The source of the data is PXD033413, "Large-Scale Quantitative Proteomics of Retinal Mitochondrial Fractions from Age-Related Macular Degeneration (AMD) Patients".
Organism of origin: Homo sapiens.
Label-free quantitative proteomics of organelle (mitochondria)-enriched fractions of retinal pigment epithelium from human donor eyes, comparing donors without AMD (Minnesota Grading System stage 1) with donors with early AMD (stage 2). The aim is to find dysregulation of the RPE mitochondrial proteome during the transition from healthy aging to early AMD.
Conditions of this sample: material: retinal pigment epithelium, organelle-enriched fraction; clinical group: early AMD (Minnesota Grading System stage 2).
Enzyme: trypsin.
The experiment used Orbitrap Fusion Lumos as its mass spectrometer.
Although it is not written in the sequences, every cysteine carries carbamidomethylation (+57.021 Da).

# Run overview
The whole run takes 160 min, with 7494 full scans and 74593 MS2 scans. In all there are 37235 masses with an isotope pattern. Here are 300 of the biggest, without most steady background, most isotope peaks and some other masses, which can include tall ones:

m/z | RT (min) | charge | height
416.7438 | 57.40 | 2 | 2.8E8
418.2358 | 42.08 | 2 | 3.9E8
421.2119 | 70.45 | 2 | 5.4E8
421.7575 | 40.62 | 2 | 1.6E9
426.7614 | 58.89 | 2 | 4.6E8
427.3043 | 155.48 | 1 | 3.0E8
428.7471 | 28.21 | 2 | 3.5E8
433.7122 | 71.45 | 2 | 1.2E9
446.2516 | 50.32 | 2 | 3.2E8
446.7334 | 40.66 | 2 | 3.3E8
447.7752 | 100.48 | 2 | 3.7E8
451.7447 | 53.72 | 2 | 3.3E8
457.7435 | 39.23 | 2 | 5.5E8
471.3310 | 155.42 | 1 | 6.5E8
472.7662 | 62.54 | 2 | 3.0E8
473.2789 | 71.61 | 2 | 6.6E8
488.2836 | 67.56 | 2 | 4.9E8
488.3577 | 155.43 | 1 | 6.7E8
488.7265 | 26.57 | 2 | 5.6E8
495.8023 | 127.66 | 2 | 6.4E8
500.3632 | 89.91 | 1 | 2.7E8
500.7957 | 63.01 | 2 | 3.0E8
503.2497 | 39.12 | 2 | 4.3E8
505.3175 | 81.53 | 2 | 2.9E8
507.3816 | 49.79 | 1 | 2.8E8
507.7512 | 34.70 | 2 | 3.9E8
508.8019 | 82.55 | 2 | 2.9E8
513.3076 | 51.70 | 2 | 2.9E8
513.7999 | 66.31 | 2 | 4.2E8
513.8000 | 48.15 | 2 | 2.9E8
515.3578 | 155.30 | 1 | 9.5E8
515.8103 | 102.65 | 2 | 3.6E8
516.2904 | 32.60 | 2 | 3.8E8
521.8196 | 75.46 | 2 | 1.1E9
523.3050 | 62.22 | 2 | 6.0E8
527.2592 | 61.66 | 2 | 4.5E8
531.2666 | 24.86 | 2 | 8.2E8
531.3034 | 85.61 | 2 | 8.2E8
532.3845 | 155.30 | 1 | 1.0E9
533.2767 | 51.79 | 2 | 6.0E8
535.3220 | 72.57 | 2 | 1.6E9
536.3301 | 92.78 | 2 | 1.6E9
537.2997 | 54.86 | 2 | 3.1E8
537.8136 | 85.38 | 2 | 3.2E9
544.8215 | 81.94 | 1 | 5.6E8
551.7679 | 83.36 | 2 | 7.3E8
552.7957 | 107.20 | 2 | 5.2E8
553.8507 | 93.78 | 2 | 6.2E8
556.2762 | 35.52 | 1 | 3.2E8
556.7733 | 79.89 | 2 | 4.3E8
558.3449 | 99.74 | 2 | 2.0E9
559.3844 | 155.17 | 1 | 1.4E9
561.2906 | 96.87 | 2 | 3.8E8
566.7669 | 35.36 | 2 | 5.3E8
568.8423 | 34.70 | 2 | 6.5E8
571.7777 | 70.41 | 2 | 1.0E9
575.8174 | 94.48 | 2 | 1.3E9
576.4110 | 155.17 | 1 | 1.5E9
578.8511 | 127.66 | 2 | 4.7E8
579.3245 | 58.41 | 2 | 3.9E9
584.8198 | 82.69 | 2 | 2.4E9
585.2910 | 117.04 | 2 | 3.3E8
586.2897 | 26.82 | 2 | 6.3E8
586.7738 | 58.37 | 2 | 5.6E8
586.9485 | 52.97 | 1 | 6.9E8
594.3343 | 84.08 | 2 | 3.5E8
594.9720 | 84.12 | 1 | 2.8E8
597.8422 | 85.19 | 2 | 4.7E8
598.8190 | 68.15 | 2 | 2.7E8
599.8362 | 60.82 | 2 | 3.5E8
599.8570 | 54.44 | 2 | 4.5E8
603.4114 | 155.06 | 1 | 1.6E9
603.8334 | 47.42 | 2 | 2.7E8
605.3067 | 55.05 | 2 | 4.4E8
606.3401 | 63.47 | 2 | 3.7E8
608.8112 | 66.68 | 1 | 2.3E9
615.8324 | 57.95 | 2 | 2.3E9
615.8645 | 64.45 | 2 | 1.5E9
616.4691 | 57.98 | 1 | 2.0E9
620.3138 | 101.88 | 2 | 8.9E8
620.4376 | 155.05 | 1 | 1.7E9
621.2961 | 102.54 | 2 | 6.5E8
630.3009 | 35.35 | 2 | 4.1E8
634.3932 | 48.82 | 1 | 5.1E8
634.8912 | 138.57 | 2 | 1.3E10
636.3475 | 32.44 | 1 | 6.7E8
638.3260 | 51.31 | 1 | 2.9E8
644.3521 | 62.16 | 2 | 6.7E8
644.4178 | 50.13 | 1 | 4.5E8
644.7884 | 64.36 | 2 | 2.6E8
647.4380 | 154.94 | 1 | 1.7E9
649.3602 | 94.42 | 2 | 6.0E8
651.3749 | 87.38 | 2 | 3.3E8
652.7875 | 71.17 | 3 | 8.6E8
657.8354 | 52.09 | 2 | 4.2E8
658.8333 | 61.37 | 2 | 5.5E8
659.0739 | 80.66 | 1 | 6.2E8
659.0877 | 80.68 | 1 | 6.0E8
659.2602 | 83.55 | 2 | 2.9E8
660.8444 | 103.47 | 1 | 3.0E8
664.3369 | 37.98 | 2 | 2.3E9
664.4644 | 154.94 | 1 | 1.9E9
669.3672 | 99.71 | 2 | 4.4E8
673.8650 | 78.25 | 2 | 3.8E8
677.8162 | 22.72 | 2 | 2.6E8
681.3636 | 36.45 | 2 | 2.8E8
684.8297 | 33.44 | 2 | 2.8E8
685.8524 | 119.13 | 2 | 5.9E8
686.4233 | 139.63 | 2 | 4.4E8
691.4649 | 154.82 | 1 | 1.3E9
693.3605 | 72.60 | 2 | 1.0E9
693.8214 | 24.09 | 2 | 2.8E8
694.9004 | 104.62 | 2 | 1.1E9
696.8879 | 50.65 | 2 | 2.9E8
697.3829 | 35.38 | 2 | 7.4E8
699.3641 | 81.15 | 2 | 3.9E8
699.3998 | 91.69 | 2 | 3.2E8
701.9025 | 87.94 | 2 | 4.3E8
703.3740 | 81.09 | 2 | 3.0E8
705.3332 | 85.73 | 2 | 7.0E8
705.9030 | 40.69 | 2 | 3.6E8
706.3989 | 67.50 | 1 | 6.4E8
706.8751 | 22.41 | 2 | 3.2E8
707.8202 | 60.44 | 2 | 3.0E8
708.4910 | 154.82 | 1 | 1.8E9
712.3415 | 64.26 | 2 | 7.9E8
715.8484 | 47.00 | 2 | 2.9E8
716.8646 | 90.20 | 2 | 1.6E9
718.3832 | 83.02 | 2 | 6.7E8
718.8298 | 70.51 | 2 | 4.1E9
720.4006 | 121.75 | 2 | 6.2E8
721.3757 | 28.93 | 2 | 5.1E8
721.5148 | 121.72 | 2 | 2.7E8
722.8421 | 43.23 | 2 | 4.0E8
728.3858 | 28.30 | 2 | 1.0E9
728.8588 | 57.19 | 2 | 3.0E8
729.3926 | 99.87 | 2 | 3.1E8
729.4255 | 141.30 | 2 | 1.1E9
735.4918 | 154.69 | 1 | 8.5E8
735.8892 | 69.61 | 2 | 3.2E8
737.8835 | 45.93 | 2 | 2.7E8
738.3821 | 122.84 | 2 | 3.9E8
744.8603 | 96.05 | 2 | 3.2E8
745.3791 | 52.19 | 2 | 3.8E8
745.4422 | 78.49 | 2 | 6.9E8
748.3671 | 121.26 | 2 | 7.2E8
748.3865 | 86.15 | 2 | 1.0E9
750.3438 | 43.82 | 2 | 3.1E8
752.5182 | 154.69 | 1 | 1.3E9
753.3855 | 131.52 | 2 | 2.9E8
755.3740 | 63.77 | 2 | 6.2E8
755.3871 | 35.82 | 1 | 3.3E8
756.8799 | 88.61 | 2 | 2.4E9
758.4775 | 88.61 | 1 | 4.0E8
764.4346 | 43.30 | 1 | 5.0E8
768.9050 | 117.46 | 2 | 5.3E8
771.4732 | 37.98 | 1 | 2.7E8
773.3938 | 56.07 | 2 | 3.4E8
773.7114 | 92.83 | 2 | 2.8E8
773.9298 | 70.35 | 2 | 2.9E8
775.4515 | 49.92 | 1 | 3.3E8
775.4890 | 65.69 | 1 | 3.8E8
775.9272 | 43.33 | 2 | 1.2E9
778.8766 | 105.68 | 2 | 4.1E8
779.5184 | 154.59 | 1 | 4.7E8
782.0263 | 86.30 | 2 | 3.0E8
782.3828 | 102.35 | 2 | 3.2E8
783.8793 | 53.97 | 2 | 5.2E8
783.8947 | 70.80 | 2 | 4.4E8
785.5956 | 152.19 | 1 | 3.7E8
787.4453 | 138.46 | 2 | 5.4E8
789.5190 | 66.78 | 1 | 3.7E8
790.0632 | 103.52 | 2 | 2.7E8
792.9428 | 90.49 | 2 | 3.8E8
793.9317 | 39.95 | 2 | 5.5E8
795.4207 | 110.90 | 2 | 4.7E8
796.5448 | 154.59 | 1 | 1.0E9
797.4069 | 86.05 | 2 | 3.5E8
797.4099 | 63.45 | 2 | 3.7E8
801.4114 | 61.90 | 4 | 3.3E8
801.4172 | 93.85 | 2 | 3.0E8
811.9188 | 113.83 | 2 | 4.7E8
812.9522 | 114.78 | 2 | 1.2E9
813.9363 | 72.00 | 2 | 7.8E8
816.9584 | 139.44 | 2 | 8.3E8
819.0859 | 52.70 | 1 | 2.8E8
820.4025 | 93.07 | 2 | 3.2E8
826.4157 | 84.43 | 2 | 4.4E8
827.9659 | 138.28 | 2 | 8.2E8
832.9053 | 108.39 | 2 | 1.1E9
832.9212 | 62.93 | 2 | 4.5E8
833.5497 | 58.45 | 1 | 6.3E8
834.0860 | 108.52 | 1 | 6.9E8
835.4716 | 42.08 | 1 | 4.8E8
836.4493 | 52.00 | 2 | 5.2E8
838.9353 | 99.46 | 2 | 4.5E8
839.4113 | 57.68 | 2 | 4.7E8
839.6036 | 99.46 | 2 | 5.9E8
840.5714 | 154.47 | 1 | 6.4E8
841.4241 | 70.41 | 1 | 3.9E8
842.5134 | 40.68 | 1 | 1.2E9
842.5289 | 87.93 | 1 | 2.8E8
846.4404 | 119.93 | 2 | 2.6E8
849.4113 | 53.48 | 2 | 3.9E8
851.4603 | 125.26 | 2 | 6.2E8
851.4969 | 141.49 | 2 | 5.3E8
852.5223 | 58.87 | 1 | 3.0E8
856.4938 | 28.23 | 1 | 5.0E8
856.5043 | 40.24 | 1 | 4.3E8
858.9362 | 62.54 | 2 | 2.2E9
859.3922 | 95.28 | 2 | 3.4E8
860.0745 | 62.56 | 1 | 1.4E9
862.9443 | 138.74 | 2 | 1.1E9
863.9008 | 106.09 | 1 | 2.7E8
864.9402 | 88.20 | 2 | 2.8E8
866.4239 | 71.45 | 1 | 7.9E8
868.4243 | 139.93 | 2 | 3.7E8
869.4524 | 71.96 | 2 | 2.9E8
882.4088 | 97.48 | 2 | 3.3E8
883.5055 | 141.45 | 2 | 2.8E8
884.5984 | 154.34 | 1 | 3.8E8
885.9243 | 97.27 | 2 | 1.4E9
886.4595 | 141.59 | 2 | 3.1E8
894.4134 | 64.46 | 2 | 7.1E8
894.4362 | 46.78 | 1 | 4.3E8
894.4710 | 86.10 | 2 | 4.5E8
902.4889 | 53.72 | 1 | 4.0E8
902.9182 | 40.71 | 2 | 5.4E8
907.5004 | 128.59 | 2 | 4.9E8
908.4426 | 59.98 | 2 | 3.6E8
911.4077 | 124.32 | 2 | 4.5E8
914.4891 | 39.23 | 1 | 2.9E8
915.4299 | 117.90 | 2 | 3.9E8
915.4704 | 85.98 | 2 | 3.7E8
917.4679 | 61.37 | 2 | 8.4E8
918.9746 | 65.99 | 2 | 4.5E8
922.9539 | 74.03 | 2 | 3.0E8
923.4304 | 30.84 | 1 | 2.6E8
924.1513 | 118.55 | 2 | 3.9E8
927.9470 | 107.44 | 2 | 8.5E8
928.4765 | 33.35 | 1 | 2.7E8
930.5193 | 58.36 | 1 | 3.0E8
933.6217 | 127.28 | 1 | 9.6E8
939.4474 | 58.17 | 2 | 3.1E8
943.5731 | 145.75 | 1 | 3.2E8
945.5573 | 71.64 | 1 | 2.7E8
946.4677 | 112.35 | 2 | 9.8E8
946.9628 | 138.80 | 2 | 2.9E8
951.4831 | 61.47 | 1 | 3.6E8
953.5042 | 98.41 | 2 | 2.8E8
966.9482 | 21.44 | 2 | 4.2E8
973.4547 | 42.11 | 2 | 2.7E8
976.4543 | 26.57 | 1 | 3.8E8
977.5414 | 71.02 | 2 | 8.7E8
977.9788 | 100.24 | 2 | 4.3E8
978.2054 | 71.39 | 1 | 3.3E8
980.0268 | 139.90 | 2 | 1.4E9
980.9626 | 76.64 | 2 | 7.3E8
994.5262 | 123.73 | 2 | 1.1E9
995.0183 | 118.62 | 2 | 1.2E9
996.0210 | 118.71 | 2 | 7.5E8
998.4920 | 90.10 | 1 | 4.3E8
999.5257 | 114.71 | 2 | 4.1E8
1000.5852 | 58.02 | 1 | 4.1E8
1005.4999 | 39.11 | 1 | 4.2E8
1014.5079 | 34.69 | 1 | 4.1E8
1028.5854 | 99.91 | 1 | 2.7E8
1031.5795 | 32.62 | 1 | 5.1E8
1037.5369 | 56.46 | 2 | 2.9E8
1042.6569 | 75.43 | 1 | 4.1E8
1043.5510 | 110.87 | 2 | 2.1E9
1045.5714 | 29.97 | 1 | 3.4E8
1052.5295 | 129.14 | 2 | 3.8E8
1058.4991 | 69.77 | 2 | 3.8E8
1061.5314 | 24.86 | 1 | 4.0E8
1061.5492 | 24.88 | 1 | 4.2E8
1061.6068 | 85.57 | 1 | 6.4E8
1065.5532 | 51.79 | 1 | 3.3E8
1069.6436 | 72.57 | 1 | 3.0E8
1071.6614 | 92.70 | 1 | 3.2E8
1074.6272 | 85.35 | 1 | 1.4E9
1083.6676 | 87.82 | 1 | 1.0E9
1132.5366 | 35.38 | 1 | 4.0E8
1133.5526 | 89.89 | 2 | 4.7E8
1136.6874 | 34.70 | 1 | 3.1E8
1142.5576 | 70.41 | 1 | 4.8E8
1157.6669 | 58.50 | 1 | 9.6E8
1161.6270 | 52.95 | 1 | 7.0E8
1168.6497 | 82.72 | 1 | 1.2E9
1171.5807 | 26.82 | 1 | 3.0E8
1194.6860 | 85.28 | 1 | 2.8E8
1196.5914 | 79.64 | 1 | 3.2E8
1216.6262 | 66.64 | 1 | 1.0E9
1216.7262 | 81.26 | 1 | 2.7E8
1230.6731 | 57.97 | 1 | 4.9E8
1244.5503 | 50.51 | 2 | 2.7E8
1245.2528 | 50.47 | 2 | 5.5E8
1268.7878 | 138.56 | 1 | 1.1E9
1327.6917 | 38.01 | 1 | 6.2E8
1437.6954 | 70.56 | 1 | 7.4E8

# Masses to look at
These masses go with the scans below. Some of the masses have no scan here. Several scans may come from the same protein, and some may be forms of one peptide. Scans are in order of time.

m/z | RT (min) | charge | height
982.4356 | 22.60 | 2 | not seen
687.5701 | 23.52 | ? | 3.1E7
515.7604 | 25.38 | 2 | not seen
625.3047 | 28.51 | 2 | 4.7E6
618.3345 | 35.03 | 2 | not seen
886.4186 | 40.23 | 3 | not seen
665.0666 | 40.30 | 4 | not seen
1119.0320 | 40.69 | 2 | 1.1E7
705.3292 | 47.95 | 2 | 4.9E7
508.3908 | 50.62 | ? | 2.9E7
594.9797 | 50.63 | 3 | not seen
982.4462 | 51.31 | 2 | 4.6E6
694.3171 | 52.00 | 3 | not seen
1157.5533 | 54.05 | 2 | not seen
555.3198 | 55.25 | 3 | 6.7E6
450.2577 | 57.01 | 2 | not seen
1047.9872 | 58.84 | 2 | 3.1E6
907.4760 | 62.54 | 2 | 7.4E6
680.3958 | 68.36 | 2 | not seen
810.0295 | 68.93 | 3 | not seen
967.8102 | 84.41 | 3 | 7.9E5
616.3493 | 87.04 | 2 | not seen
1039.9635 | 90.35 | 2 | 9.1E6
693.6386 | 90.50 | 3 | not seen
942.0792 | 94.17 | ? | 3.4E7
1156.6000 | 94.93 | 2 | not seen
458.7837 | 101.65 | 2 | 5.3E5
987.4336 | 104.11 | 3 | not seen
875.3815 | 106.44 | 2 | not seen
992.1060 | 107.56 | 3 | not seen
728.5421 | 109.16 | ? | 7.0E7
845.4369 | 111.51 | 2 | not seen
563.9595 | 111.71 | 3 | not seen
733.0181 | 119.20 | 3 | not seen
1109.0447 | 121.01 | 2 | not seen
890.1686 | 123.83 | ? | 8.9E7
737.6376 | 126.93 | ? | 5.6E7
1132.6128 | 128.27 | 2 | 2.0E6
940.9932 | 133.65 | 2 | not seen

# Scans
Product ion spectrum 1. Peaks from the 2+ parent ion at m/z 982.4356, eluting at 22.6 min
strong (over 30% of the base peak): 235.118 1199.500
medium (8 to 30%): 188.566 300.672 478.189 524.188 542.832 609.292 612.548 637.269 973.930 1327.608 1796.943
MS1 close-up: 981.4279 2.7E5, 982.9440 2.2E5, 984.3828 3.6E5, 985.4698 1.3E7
Putative IDs:
* ECPHLKPTPSQCCGHR: 60%
* other: 40%
Source protein: Protein hinderin (KIAA1328, Q86T90), if the peptide is right
Peak labels:
  1199.500 y10
  1327.608 y11
  524.188 b4
  637.269 b5
  973.930 p-NH3^2
  235.118 int. PH

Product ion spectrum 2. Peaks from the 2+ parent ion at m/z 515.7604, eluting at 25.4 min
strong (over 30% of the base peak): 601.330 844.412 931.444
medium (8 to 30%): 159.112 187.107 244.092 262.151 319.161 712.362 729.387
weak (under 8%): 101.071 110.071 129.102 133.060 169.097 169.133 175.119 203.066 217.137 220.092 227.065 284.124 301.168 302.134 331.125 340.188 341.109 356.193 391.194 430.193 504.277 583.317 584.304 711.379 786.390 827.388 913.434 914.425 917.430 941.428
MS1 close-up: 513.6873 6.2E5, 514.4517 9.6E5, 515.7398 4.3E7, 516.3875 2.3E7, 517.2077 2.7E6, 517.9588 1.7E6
Putative IDs:
* VSDQPLESR: 99%
Source protein: Peroxisomal bifunctional enzyme (EHHADH, Q08426)
Peak labels:
  175.119 y1
  262.151 y2
  391.194 y3
  504.277 y4
  601.330 y5
  301.168 y5^2
  729.387 y6
  844.412 y7
  931.444 y8
  187.107 b2
  302.134 b3
  430.193 b4
  583.317 y5-H2O
  584.304 y5-NH3
  711.379 y6-H2O
  712.362 y6-NH3
  356.193 y6-H2O^2
  827.388 y7-NH3
  913.434 y8-H2O
  914.425 y8-NH3
  169.097 b2-H2O
  284.124 b3-H2O
  159.112 a2
  203.066 int. SD
  244.092 int. DQ
  331.125 int. SDQ
  340.188 int. PLE
  101.071 imm. Q

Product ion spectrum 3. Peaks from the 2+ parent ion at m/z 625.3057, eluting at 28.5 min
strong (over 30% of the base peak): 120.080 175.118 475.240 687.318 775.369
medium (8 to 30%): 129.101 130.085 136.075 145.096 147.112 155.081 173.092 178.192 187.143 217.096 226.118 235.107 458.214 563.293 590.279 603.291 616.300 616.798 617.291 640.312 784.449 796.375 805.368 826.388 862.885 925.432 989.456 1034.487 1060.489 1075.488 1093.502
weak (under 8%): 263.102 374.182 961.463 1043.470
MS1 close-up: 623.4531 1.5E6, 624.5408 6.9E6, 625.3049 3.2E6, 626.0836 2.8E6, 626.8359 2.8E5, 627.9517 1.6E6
Putative IDs:
* ATAYRPDWNR: 99%
Source protein: Selenoprotein M (SELENOM, Q8WWX9)
Peak labels:
  175.118 y1
  475.240 y3
  687.318 y5
  173.092 b2
  563.293 b5
  775.369 b7
  1075.488 b9
  458.214 y3-NH3
  826.388 y6-NH3
  989.456 y7-NH3
  1060.489 y8-NH3
  155.081 b2-H2O
  226.118 b3-H2O
  145.096 a2
  616.300 p-H2O^2
  616.798 p-NH3^2
  235.107 int. AY
  136.075 imm. Y

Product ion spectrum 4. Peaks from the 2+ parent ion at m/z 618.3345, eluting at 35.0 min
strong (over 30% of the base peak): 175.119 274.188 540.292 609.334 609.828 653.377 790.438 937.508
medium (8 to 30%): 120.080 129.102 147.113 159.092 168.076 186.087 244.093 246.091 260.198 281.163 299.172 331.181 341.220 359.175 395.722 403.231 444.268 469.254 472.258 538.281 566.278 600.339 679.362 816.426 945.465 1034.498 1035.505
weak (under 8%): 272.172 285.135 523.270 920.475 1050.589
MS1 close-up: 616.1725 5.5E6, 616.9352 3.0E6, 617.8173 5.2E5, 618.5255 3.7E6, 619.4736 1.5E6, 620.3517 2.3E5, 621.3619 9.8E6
Putative IDs:
* QGIFHIHEVR: 99%
Source protein: Acyl-coenzyme A thioesterase 9, mitochondrial (ACOT9, Q9Y305)
Peak labels:
  175.119 y1
  274.188 y2
  403.231 y3
  540.292 y4
  653.377 y5
  790.438 y6
  395.722 y6^2
  937.508 y7
  469.254 y7^2
  1050.589 y8
  186.087 b2
  299.172 b3
  523.270 y4-NH3
  920.475 y7-NH3
  168.076 b2-H2O
  281.163 b3-H2O
  566.278 b5-NH3
  679.362 b6-NH3
  816.426 b7-NH3
  945.465 b8-NH3
  609.334 p-H2O^2
  609.828 p-NH3^2
  285.135 int. FH
  120.080 imm. F

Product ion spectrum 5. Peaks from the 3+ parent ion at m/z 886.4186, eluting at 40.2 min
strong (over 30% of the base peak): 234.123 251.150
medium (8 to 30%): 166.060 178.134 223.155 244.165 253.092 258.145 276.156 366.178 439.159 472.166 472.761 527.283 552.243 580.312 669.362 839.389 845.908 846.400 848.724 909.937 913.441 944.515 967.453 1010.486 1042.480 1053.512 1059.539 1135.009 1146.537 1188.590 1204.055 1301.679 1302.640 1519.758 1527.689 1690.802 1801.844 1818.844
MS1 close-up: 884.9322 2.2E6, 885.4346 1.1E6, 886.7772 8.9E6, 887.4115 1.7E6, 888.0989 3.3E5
Putative IDs:
* LHDGESTVQGNSMLEDRPTSNLEK: 99%
Source protein: Unconventional myosin-VIIa (MYO7A, Q13402)
Peak labels:
  276.156 y2
  944.515 y8
  472.761 y8^2
  1059.539 y9
  1188.590 y10
  1301.679 y11
  1519.758 y13
  1690.802 y15
  845.908 y15^2
  1818.844 y16
  909.937 y16^2
  1053.512 y19^2
  1146.537 y21^2
  1204.055 y22^2
  848.724 y23^3
  251.150 b2
  366.178 b3
  552.243 b5
  839.389 b8
  967.453 b9
  1135.009 b21^2
  258.145 y2-H2O
  1801.844 y16-NH3
  223.155 a2
  253.092 int. HD
  439.159 int. HDGE

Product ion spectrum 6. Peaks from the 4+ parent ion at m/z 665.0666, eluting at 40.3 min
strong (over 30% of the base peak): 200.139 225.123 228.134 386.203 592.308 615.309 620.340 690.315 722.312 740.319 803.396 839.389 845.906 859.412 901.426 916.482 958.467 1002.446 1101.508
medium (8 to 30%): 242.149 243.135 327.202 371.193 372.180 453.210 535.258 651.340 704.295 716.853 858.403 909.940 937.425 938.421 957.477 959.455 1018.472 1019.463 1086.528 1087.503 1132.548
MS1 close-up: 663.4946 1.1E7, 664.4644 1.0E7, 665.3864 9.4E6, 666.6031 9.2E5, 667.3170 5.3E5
Same neutral mass as scan 5, in a different charge state and at about the same time. Recurring here: scan 5's b8, y15^2 and y16^2.
Putative IDs:
* LHDGESTVQGNSMLEDRPTSNLEK: 60%
* other: 40%
Source protein: Unconventional myosin-VIIa (MYO7A, Q13402), if the peptide is right
Peak labels:
  651.340 y11^2
  716.853 y12^2
  845.906 y15^2
  909.940 y16^2
  959.455 y17^2
  740.319 b7
  839.389 b8
  386.203 y7-NH3^2
  901.426 y16-NH3^2
  722.312 b7-H2O

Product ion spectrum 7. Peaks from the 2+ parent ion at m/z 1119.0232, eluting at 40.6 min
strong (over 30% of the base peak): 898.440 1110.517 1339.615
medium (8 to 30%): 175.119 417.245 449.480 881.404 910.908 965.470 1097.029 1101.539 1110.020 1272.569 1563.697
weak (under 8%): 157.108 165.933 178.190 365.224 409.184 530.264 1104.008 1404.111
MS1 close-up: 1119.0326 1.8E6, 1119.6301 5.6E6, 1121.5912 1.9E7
Putative IDs:
* RQTSGGPVDASSEYQQELER: 90%
Source protein: ATP synthase peripheral stalk subunit F6, mitochondrial (ATP5PF, P18859)
Peak labels:
  175.119 y1
  417.245 y3
  965.470 y7
  1339.615 y11
  530.264 b5
  898.440 b9
  1272.569 b13
  1563.697 b15
  910.908 b17^2
  157.108 y1-H2O
  881.404 b9-NH3
  1110.020 p-H2O^2
  1110.517 p-NH3^2

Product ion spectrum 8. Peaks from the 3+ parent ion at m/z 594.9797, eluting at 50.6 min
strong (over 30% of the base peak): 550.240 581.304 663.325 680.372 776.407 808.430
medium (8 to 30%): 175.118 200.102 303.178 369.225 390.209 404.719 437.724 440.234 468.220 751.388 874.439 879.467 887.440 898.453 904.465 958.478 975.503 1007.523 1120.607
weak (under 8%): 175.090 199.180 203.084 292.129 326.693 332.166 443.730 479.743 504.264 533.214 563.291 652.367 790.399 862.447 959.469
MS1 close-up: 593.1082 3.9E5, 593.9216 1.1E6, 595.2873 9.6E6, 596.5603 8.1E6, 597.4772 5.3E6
Putative IDs:
* SATHALVQAQLICSGAR: 99%
Source protein: Peroxisomal acyl-coenzyme A oxidase 2 (ACOX2, Q99424)
Peak labels:
  175.118 y1
  303.178 y3
  390.209 y4
  550.240 y5
  663.325 y6
  332.166 y6^2
  776.407 y7
  904.465 y8
  975.503 y9
  468.220 b5
  581.304 b6
  680.372 b7
  808.430 b8
  404.719 b8^2
  879.467 b9
  440.234 b9^2
  1007.523 b10
  504.264 b10^2
  1120.607 b11
  533.214 y5-NH3
  887.440 y8-NH3
  443.730 y8-H2O^2
  958.478 y9-NH3
  479.743 y9-NH3^2
  563.291 b6-H2O
  862.447 b9-NH3
  200.102 int. QA

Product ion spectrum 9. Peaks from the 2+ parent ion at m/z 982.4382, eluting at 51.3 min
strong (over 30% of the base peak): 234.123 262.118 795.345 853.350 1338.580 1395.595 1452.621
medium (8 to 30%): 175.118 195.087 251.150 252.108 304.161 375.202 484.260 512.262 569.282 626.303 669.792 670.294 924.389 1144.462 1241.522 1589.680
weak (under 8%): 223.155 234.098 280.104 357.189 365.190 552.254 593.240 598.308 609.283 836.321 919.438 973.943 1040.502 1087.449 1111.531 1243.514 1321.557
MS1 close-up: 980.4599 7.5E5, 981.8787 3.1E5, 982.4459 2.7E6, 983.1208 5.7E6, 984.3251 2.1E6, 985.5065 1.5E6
Putative IDs:
* NFIHGGPPGYAPYCEER: 99%
Source protein: Unconventional myosin-VIIa (MYO7A, Q13402)
Peak labels:
  175.118 y1
  304.161 y2
  593.240 y4
  853.350 y6
  924.389 y7
  1087.449 y8
  1144.462 y9
  1241.522 y10
  1338.580 y11
  669.792 y11^2
  1395.595 y12
  1452.621 y13
  1589.680 y14
  795.345 y14^2
  262.118 b2
  375.202 b3
  512.262 b4
  569.282 b5
  626.303 b6
  1040.502 b10
  1111.531 b11
  836.321 y6-NH3
  1321.557 y11-NH3
  357.189 b3-H2O
  552.254 b5-NH3
  609.283 b6-NH3
  234.123 a2
  598.308 a6
  195.087 int. HG
  223.155 int. IH-CO
  251.150 int. IH
  252.108 int. HGG
  365.190 int. IHGG
  670.294 y11^2 M+1

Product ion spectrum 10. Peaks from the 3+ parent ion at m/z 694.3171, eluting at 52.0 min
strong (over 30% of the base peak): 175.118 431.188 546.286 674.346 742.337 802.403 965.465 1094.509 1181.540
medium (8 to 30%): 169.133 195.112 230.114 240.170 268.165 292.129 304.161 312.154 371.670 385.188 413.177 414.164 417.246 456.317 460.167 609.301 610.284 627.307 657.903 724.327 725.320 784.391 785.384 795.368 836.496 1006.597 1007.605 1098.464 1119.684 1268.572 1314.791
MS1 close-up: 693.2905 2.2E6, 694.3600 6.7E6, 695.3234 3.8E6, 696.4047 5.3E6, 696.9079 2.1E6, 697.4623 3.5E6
Compared with scan 7, the neutral mass is about 156.10 Da lighter. Shared peaks include that scan's y1, y3 and y7. Moved by the same mass: scan 7's b9 to 742.337 (b8 here).
Putative IDs:
* QTSGGPVDASSEYQQELER: 99%
Source protein: ATP synthase peripheral stalk subunit F6, mitochondrial (ATP5PF, P18859)
Peak labels:
  175.118 y1
  304.161 y2
  417.246 y3
  546.286 y4
  674.346 y5
  802.403 y6
  965.465 y7
  1094.509 y8
  1181.540 y9
  1268.572 y10
  230.114 b2
  431.188 b5
  627.307 b7
  742.337 b8
  784.391 y6-H2O
  785.384 y6-NH3
  413.177 b5-H2O
  414.164 b5-NH3
  609.301 b7-H2O
  610.284 b7-NH3
  724.327 b8-H2O
  795.368 b9-H2O
  1098.464 b12-H2O
  292.129 int. YQ
  312.154 int. PVD

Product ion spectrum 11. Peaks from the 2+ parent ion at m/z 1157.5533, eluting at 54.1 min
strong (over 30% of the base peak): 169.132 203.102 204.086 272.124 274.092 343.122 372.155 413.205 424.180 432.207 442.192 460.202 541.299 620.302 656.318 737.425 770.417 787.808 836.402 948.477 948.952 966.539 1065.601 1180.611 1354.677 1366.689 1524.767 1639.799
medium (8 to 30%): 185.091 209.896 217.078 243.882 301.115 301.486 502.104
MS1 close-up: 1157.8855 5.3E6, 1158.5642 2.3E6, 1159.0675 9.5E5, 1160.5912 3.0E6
Putative IDs:
* VGDSTPVSEKPVSAAVDANASESP: 90%
Source protein: Golgi reassembly-stacking protein 2 (GORASP2, Q9H8Y8)
Peak labels:
  203.102 y2
  272.124 b3
  460.202 b5
  656.318 b7
  1354.677 b14
  1524.767 b16
  1639.799 b17
  948.477 b20^2
  185.091 y2-H2O
  442.192 b5-H2O
  432.207 a5
  301.115 int. DAN
  541.299 int. PVSEK

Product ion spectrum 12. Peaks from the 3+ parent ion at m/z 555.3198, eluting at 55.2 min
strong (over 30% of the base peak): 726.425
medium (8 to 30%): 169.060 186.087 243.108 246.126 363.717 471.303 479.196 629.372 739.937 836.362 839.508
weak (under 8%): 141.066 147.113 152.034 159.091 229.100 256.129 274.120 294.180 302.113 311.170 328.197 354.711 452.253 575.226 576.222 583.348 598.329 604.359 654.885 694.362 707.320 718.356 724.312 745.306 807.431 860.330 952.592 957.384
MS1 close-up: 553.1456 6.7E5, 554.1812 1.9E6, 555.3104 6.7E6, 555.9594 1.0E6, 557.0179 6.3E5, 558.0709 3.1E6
Putative IDs:
* GQGLTGPTLLPGTPARK: 99%
Source protein: Peroxisomal bifunctional enzyme (EHHADH, Q08426)
Peak labels:
  147.113 y1
  471.303 y4
  629.372 y6
  726.425 y7
  363.717 y7^2
  839.508 y8
  952.592 y9
  604.359 y12^2
  654.885 y13^2
  739.937 y15^2
  186.087 b2
  243.108 b3
  354.711 y7-H2O^2
  169.060 b2-NH3
  807.431 b9-H2O
  256.129 int. TGP

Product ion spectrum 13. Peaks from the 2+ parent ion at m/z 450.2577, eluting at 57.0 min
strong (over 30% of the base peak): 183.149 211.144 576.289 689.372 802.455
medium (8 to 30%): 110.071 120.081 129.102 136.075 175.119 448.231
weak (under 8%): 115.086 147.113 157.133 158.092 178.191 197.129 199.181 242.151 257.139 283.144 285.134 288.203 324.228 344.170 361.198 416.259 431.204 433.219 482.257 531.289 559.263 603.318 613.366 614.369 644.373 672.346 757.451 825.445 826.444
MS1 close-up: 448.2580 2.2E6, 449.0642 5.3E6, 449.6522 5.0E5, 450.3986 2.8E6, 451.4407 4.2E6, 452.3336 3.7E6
Putative IDs:
* PLLQSWR: 99%
Source protein: Peroxisomal acyl-coenzyme A oxidase 2 (ACOX2, Q99424)
Peak labels:
  175.119 y1
  361.198 y2
  448.231 y3
  576.289 y4
  689.372 y5
  802.455 y6
  211.144 b2
  324.228 b3
  158.092 y1-NH3
  344.170 y2-NH3
  431.204 y3-NH3
  559.263 y4-NH3
  672.346 y5-NH3
  183.149 a2
  242.151 int. LQ

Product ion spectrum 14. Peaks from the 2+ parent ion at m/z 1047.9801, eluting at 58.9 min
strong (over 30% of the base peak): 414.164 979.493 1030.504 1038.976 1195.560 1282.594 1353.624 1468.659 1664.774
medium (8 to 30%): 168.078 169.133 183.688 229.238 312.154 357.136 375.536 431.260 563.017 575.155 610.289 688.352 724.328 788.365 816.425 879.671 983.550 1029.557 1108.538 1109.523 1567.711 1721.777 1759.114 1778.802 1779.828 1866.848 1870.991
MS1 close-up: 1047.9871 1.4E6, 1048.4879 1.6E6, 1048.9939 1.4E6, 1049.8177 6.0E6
Compared with scan 10, this peptide measures about 14.02 Da heavier. Moved by the same mass: that scan's y3 to 431.260, y5 to 688.352, y6 to 816.425, y7 to 979.493, y8 to 1108.538.
Putative IDs:
* QTSGGPVDASSEYQQELE[+14.0157]R: 65%
* QTSGGPVDASSEYQQELER[+14.0157]: 20%
* other: 15%
Source protein: ATP synthase peripheral stalk subunit F6, mitochondrial (ATP5PF, P18859)
Peak labels (first sequence):
  431.260 y3
  688.352 y5
  816.425 y6
  979.493 y7
  1108.538 y8
  1195.560 y9
  1282.594 y10
  1353.624 y11
  1468.659 y12
  1567.711 y13
  1664.774 y14
  1721.777 y15
  1778.802 y16
  357.136 b4-NH3
  414.164 b5-NH3
  610.289 b7-NH3
  724.328 b8-H2O
  1038.976 p-H2O^2
  312.154 int. PVD

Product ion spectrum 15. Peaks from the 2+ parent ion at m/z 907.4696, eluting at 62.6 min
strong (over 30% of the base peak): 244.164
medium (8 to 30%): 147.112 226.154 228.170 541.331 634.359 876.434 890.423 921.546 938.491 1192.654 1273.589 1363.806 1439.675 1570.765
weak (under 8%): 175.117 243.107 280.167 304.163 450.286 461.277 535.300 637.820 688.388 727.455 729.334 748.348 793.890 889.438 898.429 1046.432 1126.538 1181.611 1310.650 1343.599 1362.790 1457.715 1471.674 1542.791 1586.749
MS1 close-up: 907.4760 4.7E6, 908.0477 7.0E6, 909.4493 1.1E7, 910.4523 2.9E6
Putative IDs:
* VKFEEDKSYFPSIPK: 99%
Source protein: Unconventional myosin-VIIa (MYO7A, Q13402)
Peak labels:
  147.112 y1
  244.164 y2
  541.331 y5
  688.388 y6
  938.491 y8
  1181.611 y10
  1310.650 y11
  1586.749 y13
  793.890 y13^2
  228.170 b2
  748.348 b6
  876.434 b7
  1126.538 b9
  1273.589 b10
  729.334 b12^2
  1570.765 b13
  226.154 y2-H2O
  1439.675 b12-H2O

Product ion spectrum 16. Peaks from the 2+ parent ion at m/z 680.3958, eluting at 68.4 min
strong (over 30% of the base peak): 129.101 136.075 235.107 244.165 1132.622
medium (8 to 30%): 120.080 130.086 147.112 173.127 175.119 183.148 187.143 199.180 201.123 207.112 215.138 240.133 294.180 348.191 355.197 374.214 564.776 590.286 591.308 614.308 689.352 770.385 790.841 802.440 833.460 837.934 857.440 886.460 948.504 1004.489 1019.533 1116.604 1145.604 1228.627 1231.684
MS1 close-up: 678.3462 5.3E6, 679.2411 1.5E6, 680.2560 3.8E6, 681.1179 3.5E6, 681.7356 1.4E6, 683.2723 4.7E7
Putative IDs:
* KVLADLAIYEPK: 99%
Source protein: Large ribosomal subunit protein bL20m (MRPL20, Q9BYC9)
Peak labels:
  147.112 y1
  244.165 y2
  948.504 y8
  1019.533 y9
  1132.622 y10
  1231.684 y11
  129.101 y1-H2O
  130.086 y1-NH3
  355.197 y3-H2O
  348.191 int. AIY
  136.075 imm. Y

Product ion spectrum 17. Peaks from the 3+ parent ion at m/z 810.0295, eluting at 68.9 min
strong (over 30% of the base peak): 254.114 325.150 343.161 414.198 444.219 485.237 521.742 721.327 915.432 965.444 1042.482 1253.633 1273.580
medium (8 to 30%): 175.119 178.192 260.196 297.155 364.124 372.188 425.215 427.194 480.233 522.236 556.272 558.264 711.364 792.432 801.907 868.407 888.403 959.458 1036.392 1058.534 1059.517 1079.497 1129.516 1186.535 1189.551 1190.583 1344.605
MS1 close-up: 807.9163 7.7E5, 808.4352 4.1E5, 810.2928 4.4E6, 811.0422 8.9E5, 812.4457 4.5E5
Putative IDs:
* KLHNSYTDVMCNPFYNPGDR: 99%
Source protein: Trafficking protein particle complex subunit 2-like protein (TRAPPC2L, Q9UL33)
Peak labels:
  175.119 y1
  444.219 y4
  558.264 y5
  721.327 y6
  868.407 y7
  965.444 y8
  1079.497 y9
  372.188 b6^2
  959.458 b8
  480.233 b8^2
  1058.534 b9
  1189.551 b10
  427.194 y4-NH3
  414.198 b7-NH3^2
  522.236 int. NPFY

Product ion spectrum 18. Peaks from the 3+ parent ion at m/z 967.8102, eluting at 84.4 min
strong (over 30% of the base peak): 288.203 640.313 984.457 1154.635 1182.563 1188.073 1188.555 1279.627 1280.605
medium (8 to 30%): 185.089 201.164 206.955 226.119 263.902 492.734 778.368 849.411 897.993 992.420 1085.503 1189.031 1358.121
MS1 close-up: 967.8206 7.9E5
Putative IDs:
* LLTPNPGYGTQAGPSPAPPTPPEEEDLR: 60%
* other: 40%
Source protein: Mucolipin-1 (MCOLN1, Q9GZU1), if the peptide is right
Peak labels:
  288.203 y2
  984.457 y8
  492.734 y8^2
  1085.503 y9
  1182.563 y10
  1279.627 y11
  640.313 y11^2
  226.119 int. AGP

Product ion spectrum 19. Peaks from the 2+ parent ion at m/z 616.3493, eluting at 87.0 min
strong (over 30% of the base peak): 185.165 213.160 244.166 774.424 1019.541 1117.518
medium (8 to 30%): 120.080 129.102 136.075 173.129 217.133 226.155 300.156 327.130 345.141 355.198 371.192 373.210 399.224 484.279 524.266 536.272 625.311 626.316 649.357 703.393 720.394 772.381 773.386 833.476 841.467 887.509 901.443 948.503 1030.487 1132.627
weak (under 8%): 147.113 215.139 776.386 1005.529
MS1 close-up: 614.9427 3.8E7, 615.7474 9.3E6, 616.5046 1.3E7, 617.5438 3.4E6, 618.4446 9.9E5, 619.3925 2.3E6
Relative to scan 16, this peptide measures about 128.09 Da lighter. Recurring here: scan 16's y1, y2, y8, y9 and y10.
Putative IDs:
* VLADLAIYEPK: 99%
Source protein: Large ribosomal subunit protein bL20m (MRPL20, Q9BYC9)
Peak labels:
  147.113 y1
  244.166 y2
  373.210 y3
  536.272 y4
  649.357 y5
  720.394 y6
  833.476 y7
  948.503 y8
  1019.541 y9
  1132.627 y10
  213.160 b2
  399.224 b4
  129.102 y1-H2O
  226.155 y2-H2O
  355.198 y3-H2O
  185.165 a2
  300.156 int. LAD
  371.192 int. ADLA
  136.075 imm. Y

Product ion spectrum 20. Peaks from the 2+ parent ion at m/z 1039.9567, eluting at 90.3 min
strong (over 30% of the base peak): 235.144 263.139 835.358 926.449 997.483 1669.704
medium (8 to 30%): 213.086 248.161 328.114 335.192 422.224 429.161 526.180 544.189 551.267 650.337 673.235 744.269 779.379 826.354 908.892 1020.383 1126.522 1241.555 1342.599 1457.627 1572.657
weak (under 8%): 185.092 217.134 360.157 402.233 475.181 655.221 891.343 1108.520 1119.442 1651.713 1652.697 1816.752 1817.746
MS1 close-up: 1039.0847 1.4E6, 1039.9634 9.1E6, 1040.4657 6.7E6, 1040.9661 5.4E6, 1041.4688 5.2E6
Putative IDs:
* VYFPDDTDEAFEVESSTK: 99%
Source protein: Unconventional myosin-VIIa (MYO7A, Q13402)
Peak labels:
  248.161 y2
  335.192 y3
  422.224 y4
  551.267 y5
  650.337 y6
  779.379 y7
  926.449 y8
  997.483 y9
  1126.522 y10
  1241.555 y11
  1342.599 y12
  1457.627 y13
  1572.657 y14
  1669.704 y15
  835.358 y15^2
  908.892 y16^2
  263.139 b2
  1108.520 y10-H2O
  826.354 y15-H2O^2
  235.144 a2
  185.092 int. PD-CO
  213.086 int. PD
  328.114 int. PDD
  360.157 int. FPD
  429.161 int. PDDT
  475.181 int. FPDD
  544.189 int. PDDTD
  673.235 int. PDDTDE

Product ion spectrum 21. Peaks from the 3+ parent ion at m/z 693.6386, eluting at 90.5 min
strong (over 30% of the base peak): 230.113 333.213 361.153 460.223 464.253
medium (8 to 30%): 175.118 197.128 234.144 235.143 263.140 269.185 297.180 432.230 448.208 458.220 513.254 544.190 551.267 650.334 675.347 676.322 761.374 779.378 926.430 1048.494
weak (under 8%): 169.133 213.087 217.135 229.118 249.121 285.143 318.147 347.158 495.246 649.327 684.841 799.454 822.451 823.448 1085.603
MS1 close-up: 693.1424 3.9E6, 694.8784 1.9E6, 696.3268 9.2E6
The same neutral mass as scan 20, in a different charge state and at about the same time. Recurring here: scan 20's b2, y5, y6 and y7.
Putative IDs:
* VYFPDDTDEAFEVESSTK: 90%
Source protein: Unconventional myosin-VIIa (MYO7A, Q13402)
Peak labels:
  551.267 y5
  650.334 y6
  779.378 y7
  263.140 b2
  761.374 y7-H2O
  235.143 a2

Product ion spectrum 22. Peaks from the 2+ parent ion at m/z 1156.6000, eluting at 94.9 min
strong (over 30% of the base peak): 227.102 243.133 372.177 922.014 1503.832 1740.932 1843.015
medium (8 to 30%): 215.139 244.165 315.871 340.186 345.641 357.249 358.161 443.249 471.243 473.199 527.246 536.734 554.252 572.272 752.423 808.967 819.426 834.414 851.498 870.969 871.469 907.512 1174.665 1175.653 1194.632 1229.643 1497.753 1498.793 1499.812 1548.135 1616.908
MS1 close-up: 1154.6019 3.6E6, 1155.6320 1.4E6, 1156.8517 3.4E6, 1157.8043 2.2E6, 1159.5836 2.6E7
Putative IDs:
* VSQDAAPGSPLDKLVSSTSDLPK: 90%
Source protein: Hydroxymethylglutaryl-CoA synthase, mitochondrial (HMGCS2, P54868)
Peak labels:
  244.165 y2
  357.249 y3
  834.414 y8
  1174.665 y11
  1499.812 y14
  1740.932 y17
  870.969 y17^2
  572.272 b6
  554.252 b6-H2O
  871.469 y17^2 M+1
Likely co-fragmented peptide: IEEVPELPLVVEDKVEGYKK, charge 2, m/z 1157.13; its peaks: b2 243.133, b3 372.177, b4 471.243, y7 851.498, y10 1194.632, y13 1503.832, y16 1843.015

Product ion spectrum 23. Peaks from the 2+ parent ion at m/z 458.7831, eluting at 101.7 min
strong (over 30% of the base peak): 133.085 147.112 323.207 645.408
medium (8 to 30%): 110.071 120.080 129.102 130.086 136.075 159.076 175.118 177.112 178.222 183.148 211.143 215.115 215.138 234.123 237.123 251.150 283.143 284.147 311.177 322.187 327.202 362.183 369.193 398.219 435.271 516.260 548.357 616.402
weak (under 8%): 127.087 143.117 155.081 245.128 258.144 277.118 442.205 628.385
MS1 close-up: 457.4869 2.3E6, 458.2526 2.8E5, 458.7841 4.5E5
Putative IDs:
* TGLPLIFR: 99%
Source protein: Intermembrane lipid transfer protein VPS13D (VPS13D, Q5THJ4)
Peak labels:
  175.118 y1
  322.187 y2
  435.271 y3
  548.357 y4
  645.408 y5
  323.207 y5^2
  159.076 b2
  628.385 y5-NH3
  183.148 int. LP-CO
  211.143 int. LP
  120.080 imm. F

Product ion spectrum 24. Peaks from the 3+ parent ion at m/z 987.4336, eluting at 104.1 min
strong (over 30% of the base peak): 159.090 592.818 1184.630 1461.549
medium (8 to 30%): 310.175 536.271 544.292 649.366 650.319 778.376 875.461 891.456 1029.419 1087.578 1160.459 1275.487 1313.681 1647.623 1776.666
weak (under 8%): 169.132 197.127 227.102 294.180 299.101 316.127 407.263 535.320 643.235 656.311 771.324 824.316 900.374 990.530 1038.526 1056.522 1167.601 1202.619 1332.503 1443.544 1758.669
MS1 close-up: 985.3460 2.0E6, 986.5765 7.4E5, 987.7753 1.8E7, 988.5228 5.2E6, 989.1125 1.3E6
Putative IDs:
* KPEDWDEEMDGEWEPPVIQNPEYK: 99%
Source protein: Calreticulin (CALR, P27797)
Peak labels:
  310.175 y2
  536.271 y4
  650.319 y5
  778.376 y6
  891.456 y7
  990.530 y8
  1087.578 y9
  544.292 y9^2
  1184.630 y10
  592.818 y10^2
  1313.681 y11
  656.311 b5
  771.324 b6
  900.374 b7
  1029.419 b8
  1160.459 b9
  1275.487 b10
  1332.503 b11
  1461.549 b12
  1647.623 b13
  824.316 b13^2
  1776.666 b14
  1167.601 y10-NH3
  227.102 b4-NH3^2
  1443.544 b12-H2O
  1758.669 b14-H2O
  169.132 int. PV-CO
  197.127 int. PV
  294.180 int. PPV
  316.127 int. EW
  407.263 int. PPVI
  535.320 int. PPVIQ
  643.235 int. PEDWD
  649.366 int. PPVIQN
  159.090 imm. W

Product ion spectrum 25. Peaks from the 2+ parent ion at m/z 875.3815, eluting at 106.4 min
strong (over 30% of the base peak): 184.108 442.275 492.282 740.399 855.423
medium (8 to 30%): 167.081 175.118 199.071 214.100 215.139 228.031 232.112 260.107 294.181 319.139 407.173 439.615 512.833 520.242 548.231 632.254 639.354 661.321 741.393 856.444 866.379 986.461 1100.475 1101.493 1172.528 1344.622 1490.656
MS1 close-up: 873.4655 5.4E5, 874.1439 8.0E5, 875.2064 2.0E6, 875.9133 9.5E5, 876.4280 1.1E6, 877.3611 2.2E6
Putative IDs:
* QMFGNADMN[+0.9840]TFPTFK: 98%
Source protein: ATP synthase peripheral stalk subunit F6, mitochondrial (ATP5PF, P18859)
Peak labels:
  294.181 y2
  492.282 y4
  639.354 y5
  740.399 y6
  855.423 y7
  986.461 y8
  1101.493 y9
  1172.528 y10
  1490.656 y13
  260.107 b2
  407.173 b3
  632.254 b6-NH3
  232.112 a2
  866.379 p-H2O^2
  319.139 int. FGN

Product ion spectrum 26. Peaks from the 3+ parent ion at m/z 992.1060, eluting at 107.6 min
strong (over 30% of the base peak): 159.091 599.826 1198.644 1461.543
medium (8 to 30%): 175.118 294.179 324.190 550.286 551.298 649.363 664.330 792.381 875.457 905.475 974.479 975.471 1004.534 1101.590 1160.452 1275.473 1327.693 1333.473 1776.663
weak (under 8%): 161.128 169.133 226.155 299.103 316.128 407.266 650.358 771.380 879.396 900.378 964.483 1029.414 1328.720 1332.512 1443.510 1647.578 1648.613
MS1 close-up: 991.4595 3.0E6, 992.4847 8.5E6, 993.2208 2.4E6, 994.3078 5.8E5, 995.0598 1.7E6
Putative IDs: not identified

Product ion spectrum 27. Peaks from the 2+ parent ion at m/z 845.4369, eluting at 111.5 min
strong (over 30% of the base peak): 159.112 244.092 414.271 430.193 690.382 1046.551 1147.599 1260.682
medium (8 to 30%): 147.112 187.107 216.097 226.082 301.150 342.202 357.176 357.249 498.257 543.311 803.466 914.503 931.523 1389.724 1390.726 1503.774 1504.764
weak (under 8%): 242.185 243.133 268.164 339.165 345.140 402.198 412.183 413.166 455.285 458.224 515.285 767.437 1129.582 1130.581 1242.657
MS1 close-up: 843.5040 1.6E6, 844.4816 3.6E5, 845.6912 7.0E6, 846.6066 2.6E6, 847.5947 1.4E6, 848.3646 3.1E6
Putative IDs:
* SVNELTDQIFEGPLK: 99%
Source protein: Unconventional myosin-VIIa (MYO7A, Q13402)
Peak labels:
  147.112 y1
  357.249 y3
  414.271 y4
  543.311 y5
  690.382 y6
  803.466 y7
  931.523 y8
  1046.551 y9
  1147.599 y10
  1260.682 y11
  1389.724 y12
  1503.774 y13
  187.107 b2
  301.150 b3
  430.193 b4
  242.185 y2-H2O
  914.503 y8-NH3
  1129.582 y10-H2O
  1130.581 y10-NH3
  412.183 b4-H2O
  413.166 b4-NH3
  159.112 a2
  402.198 a4
  216.097 int. NE-CO
  226.082 int. NE-H2O
  243.133 int. EL
  244.092 int. NE
  268.164 int. GPL
  339.165 int. NEL-H2O
  345.140 int. TDQ
  357.176 int. NEL
  458.224 int. NELT
  1390.726 y12 M+1

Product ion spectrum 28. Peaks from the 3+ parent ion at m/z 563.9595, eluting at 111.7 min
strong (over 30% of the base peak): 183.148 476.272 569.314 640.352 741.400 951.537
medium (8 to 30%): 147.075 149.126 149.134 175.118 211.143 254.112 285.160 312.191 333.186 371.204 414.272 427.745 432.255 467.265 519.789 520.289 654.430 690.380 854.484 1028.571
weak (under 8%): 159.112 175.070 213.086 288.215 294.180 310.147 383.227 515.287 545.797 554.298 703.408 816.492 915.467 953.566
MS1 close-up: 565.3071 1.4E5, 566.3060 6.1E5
Putative IDs:
* SVNELTDQIFEGPLK: 60%
* other: 40%
Source protein: Unconventional myosin-VIIa (MYO7A, Q13402), if the peptide is right
Peak labels:
  414.272 y4
  690.380 y6
  159.112 a2

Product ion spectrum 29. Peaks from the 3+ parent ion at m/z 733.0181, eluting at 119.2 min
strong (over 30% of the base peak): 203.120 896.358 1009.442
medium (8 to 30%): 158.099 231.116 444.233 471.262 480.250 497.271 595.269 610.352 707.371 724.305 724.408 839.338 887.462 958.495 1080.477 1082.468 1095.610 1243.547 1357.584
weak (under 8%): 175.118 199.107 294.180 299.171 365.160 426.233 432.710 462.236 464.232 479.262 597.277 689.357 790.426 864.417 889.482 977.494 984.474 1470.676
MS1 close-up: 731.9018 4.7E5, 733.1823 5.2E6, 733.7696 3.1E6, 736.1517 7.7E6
Putative IDs: no peptide assigned

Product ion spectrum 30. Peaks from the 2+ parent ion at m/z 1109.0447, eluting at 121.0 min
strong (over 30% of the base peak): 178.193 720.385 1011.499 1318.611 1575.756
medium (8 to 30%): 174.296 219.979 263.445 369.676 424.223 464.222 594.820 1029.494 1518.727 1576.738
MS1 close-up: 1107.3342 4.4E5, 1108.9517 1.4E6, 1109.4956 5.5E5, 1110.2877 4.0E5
Putative IDs:
* VTSGPSLGSLPPAAMESMESLR: 60%
* other: 40%
Source protein: Phospholipase D1 (PLD1, Q13393), if the peptide is right
Peak labels:
  1318.611 y12
  1518.727 y14
  1575.756 y15
  424.223 b5-H2O

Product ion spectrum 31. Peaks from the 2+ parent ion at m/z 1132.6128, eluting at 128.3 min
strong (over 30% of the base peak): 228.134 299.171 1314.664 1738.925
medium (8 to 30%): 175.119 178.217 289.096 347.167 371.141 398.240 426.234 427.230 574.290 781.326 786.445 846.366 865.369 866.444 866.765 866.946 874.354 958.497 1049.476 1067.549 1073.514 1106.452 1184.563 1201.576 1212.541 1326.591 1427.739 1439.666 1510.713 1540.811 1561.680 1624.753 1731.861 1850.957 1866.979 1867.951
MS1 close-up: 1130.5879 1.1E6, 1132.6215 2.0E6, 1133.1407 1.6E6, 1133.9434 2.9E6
Putative IDs:
* VQAVQPTLILQDGDVINLGDR: 99%
Source protein: Acyl-coenzyme A thioesterase MBLAC2 (MBLAC2, Q68D91)
Peak labels:
  175.119 y1
  347.167 y3
  574.290 y5
  786.445 y7
  958.497 y9
  1073.514 y10
  1201.576 y11
  1314.664 y12
  1427.739 y13
  1540.811 y14
  1738.925 y16
  1866.979 y17
  228.134 b2
  299.171 b3
  398.240 b4
  1184.563 y11-NH3
  426.234 int. VQPT
  427.230 int. QAVQ

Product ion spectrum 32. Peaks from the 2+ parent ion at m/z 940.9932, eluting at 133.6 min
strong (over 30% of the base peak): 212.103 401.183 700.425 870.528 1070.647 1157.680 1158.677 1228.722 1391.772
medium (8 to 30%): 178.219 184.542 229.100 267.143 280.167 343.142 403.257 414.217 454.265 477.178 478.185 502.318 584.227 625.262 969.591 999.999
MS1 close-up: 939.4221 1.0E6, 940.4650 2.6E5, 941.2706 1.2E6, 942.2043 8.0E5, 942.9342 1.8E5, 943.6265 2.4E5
Putative IDs:
* GGPMFYASTVGLPTVLE[+14.0157]K: 85%
* other: 15%
Source protein: Peroxisomal bifunctional enzyme (EHHADH, Q08426)
Peak labels:
  403.257 y3
  502.318 y4
  700.425 y6
  870.528 y8
  969.591 y9
  1070.647 y10
  1157.680 y11
  1228.722 y12
  1391.772 y13
  212.103 b3
  343.142 b4
  229.100 int. PM

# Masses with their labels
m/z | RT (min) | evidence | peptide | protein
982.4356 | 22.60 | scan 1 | ECPHLKPTPSQCCGHR (uncertain) | KIAA1328, if the peptide is right
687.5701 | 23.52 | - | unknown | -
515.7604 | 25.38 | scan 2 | VSDQPLESR | EHHADH
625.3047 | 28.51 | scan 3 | ATAYRPDWNR | SELENOM
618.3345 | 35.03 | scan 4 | QGIFHIHEVR | ACOT9
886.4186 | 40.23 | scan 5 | LHDGESTVQGNSMLEDRPTSNLEK | MYO7A
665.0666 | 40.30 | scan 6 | LHDGESTVQGNSMLEDRPTSNLEK (uncertain) | MYO7A, if the peptide is right
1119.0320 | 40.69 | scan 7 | RQTSGGPVDASSEYQQELER | ATP5PF
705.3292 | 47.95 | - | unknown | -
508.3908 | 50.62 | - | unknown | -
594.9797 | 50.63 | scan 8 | SATHALVQAQLICSGAR | ACOX2
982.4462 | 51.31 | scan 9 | NFIHGGPPGYAPYCEER | MYO7A
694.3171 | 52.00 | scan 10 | QTSGGPVDASSEYQQELER | ATP5PF
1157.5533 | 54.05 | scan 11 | VGDSTPVSEKPVSAAVDANASESP | GORASP2
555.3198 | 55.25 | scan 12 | GQGLTGPTLLPGTPARK | EHHADH
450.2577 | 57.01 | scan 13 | PLLQSWR | ACOX2
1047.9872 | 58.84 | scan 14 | QTSGGPVDASSEYQQELE[+14.0157]R (site uncertain) | ATP5PF
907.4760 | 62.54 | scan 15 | VKFEEDKSYFPSIPK | MYO7A
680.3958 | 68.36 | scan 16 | KVLADLAIYEPK | MRPL20
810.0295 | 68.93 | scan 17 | KLHNSYTDVMCNPFYNPGDR | TRAPPC2L
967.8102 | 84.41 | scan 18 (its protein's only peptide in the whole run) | LLTPNPGYGTQAGPSPAPPTPPEEEDLR (uncertain) | MCOLN1, if the peptide is right (rests on one peptide)
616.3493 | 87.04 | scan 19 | VLADLAIYEPK | MRPL20
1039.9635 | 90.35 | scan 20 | VYFPDDTDEAFEVESSTK | MYO7A
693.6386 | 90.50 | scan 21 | VYFPDDTDEAFEVESSTK | MYO7A
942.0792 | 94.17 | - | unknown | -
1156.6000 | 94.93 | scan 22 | VSQDAAPGSPLDKLVSSTSDLPK | HMGCS2
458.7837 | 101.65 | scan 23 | TGLPLIFR | VPS13D
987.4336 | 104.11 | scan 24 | KPEDWDEEMDGEWEPPVIQNPEYK | CALR
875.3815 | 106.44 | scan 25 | QMFGNADMN[+0.9840]TFPTFK | ATP5PF
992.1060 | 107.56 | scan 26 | unknown | -
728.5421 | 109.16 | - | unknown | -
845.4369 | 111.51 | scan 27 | SVNELTDQIFEGPLK | MYO7A
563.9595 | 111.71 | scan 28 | SVNELTDQIFEGPLK (uncertain) | MYO7A, if the peptide is right
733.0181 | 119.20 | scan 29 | unknown | -
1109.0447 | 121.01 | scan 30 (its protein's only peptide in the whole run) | VTSGPSLGSLPPAAMESMESLR (uncertain) | PLD1, if the peptide is right (rests on one peptide)
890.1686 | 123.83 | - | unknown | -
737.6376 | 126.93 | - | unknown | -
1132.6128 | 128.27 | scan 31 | VQAVQPTLILQDGDVINLGDR | MBLAC2
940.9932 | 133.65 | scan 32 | GGPMFYASTVGLPTVLE[+14.0157]K | EHHADH

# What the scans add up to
- Scans 2, 12 and 32: 3 peptides of Peroxisomal bifunctional enzyme (EHHADH, Q08426). These scans cover residues 188-196, 536-552 and 661-678 of its 723 residues.
- Scans 5, 9, 15, 20, 21 and 27: 5 peptides of Unconventional myosin-VIIa (MYO7A, Q13402). These scans cover residues 1130-1153, 1214-1230, 1791-1805, 1906-1923 and 2044-2058 of its 2215 residues. Scans 6 and 28 may belong here too.
- Scans 7, 10, 14 and 25: 3 peptides of ATP synthase peripheral stalk subunit F6, mitochondrial (ATP5PF, P18859). These scans cover residues 54-73 and 80-94 of its 108 residues.
- Scans 8 and 13: 2 peptides of Peroxisomal acyl-coenzyme A oxidase 2 (ACOX2, Q99424). These scans cover residues 198-214 and 672-678 of its 681 residues.
- Scans 16 and 19: 2 peptides of Large ribosomal subunit protein bL20m (MRPL20, Q9BYC9). These scans cover residues 100-111 of its 149 residues.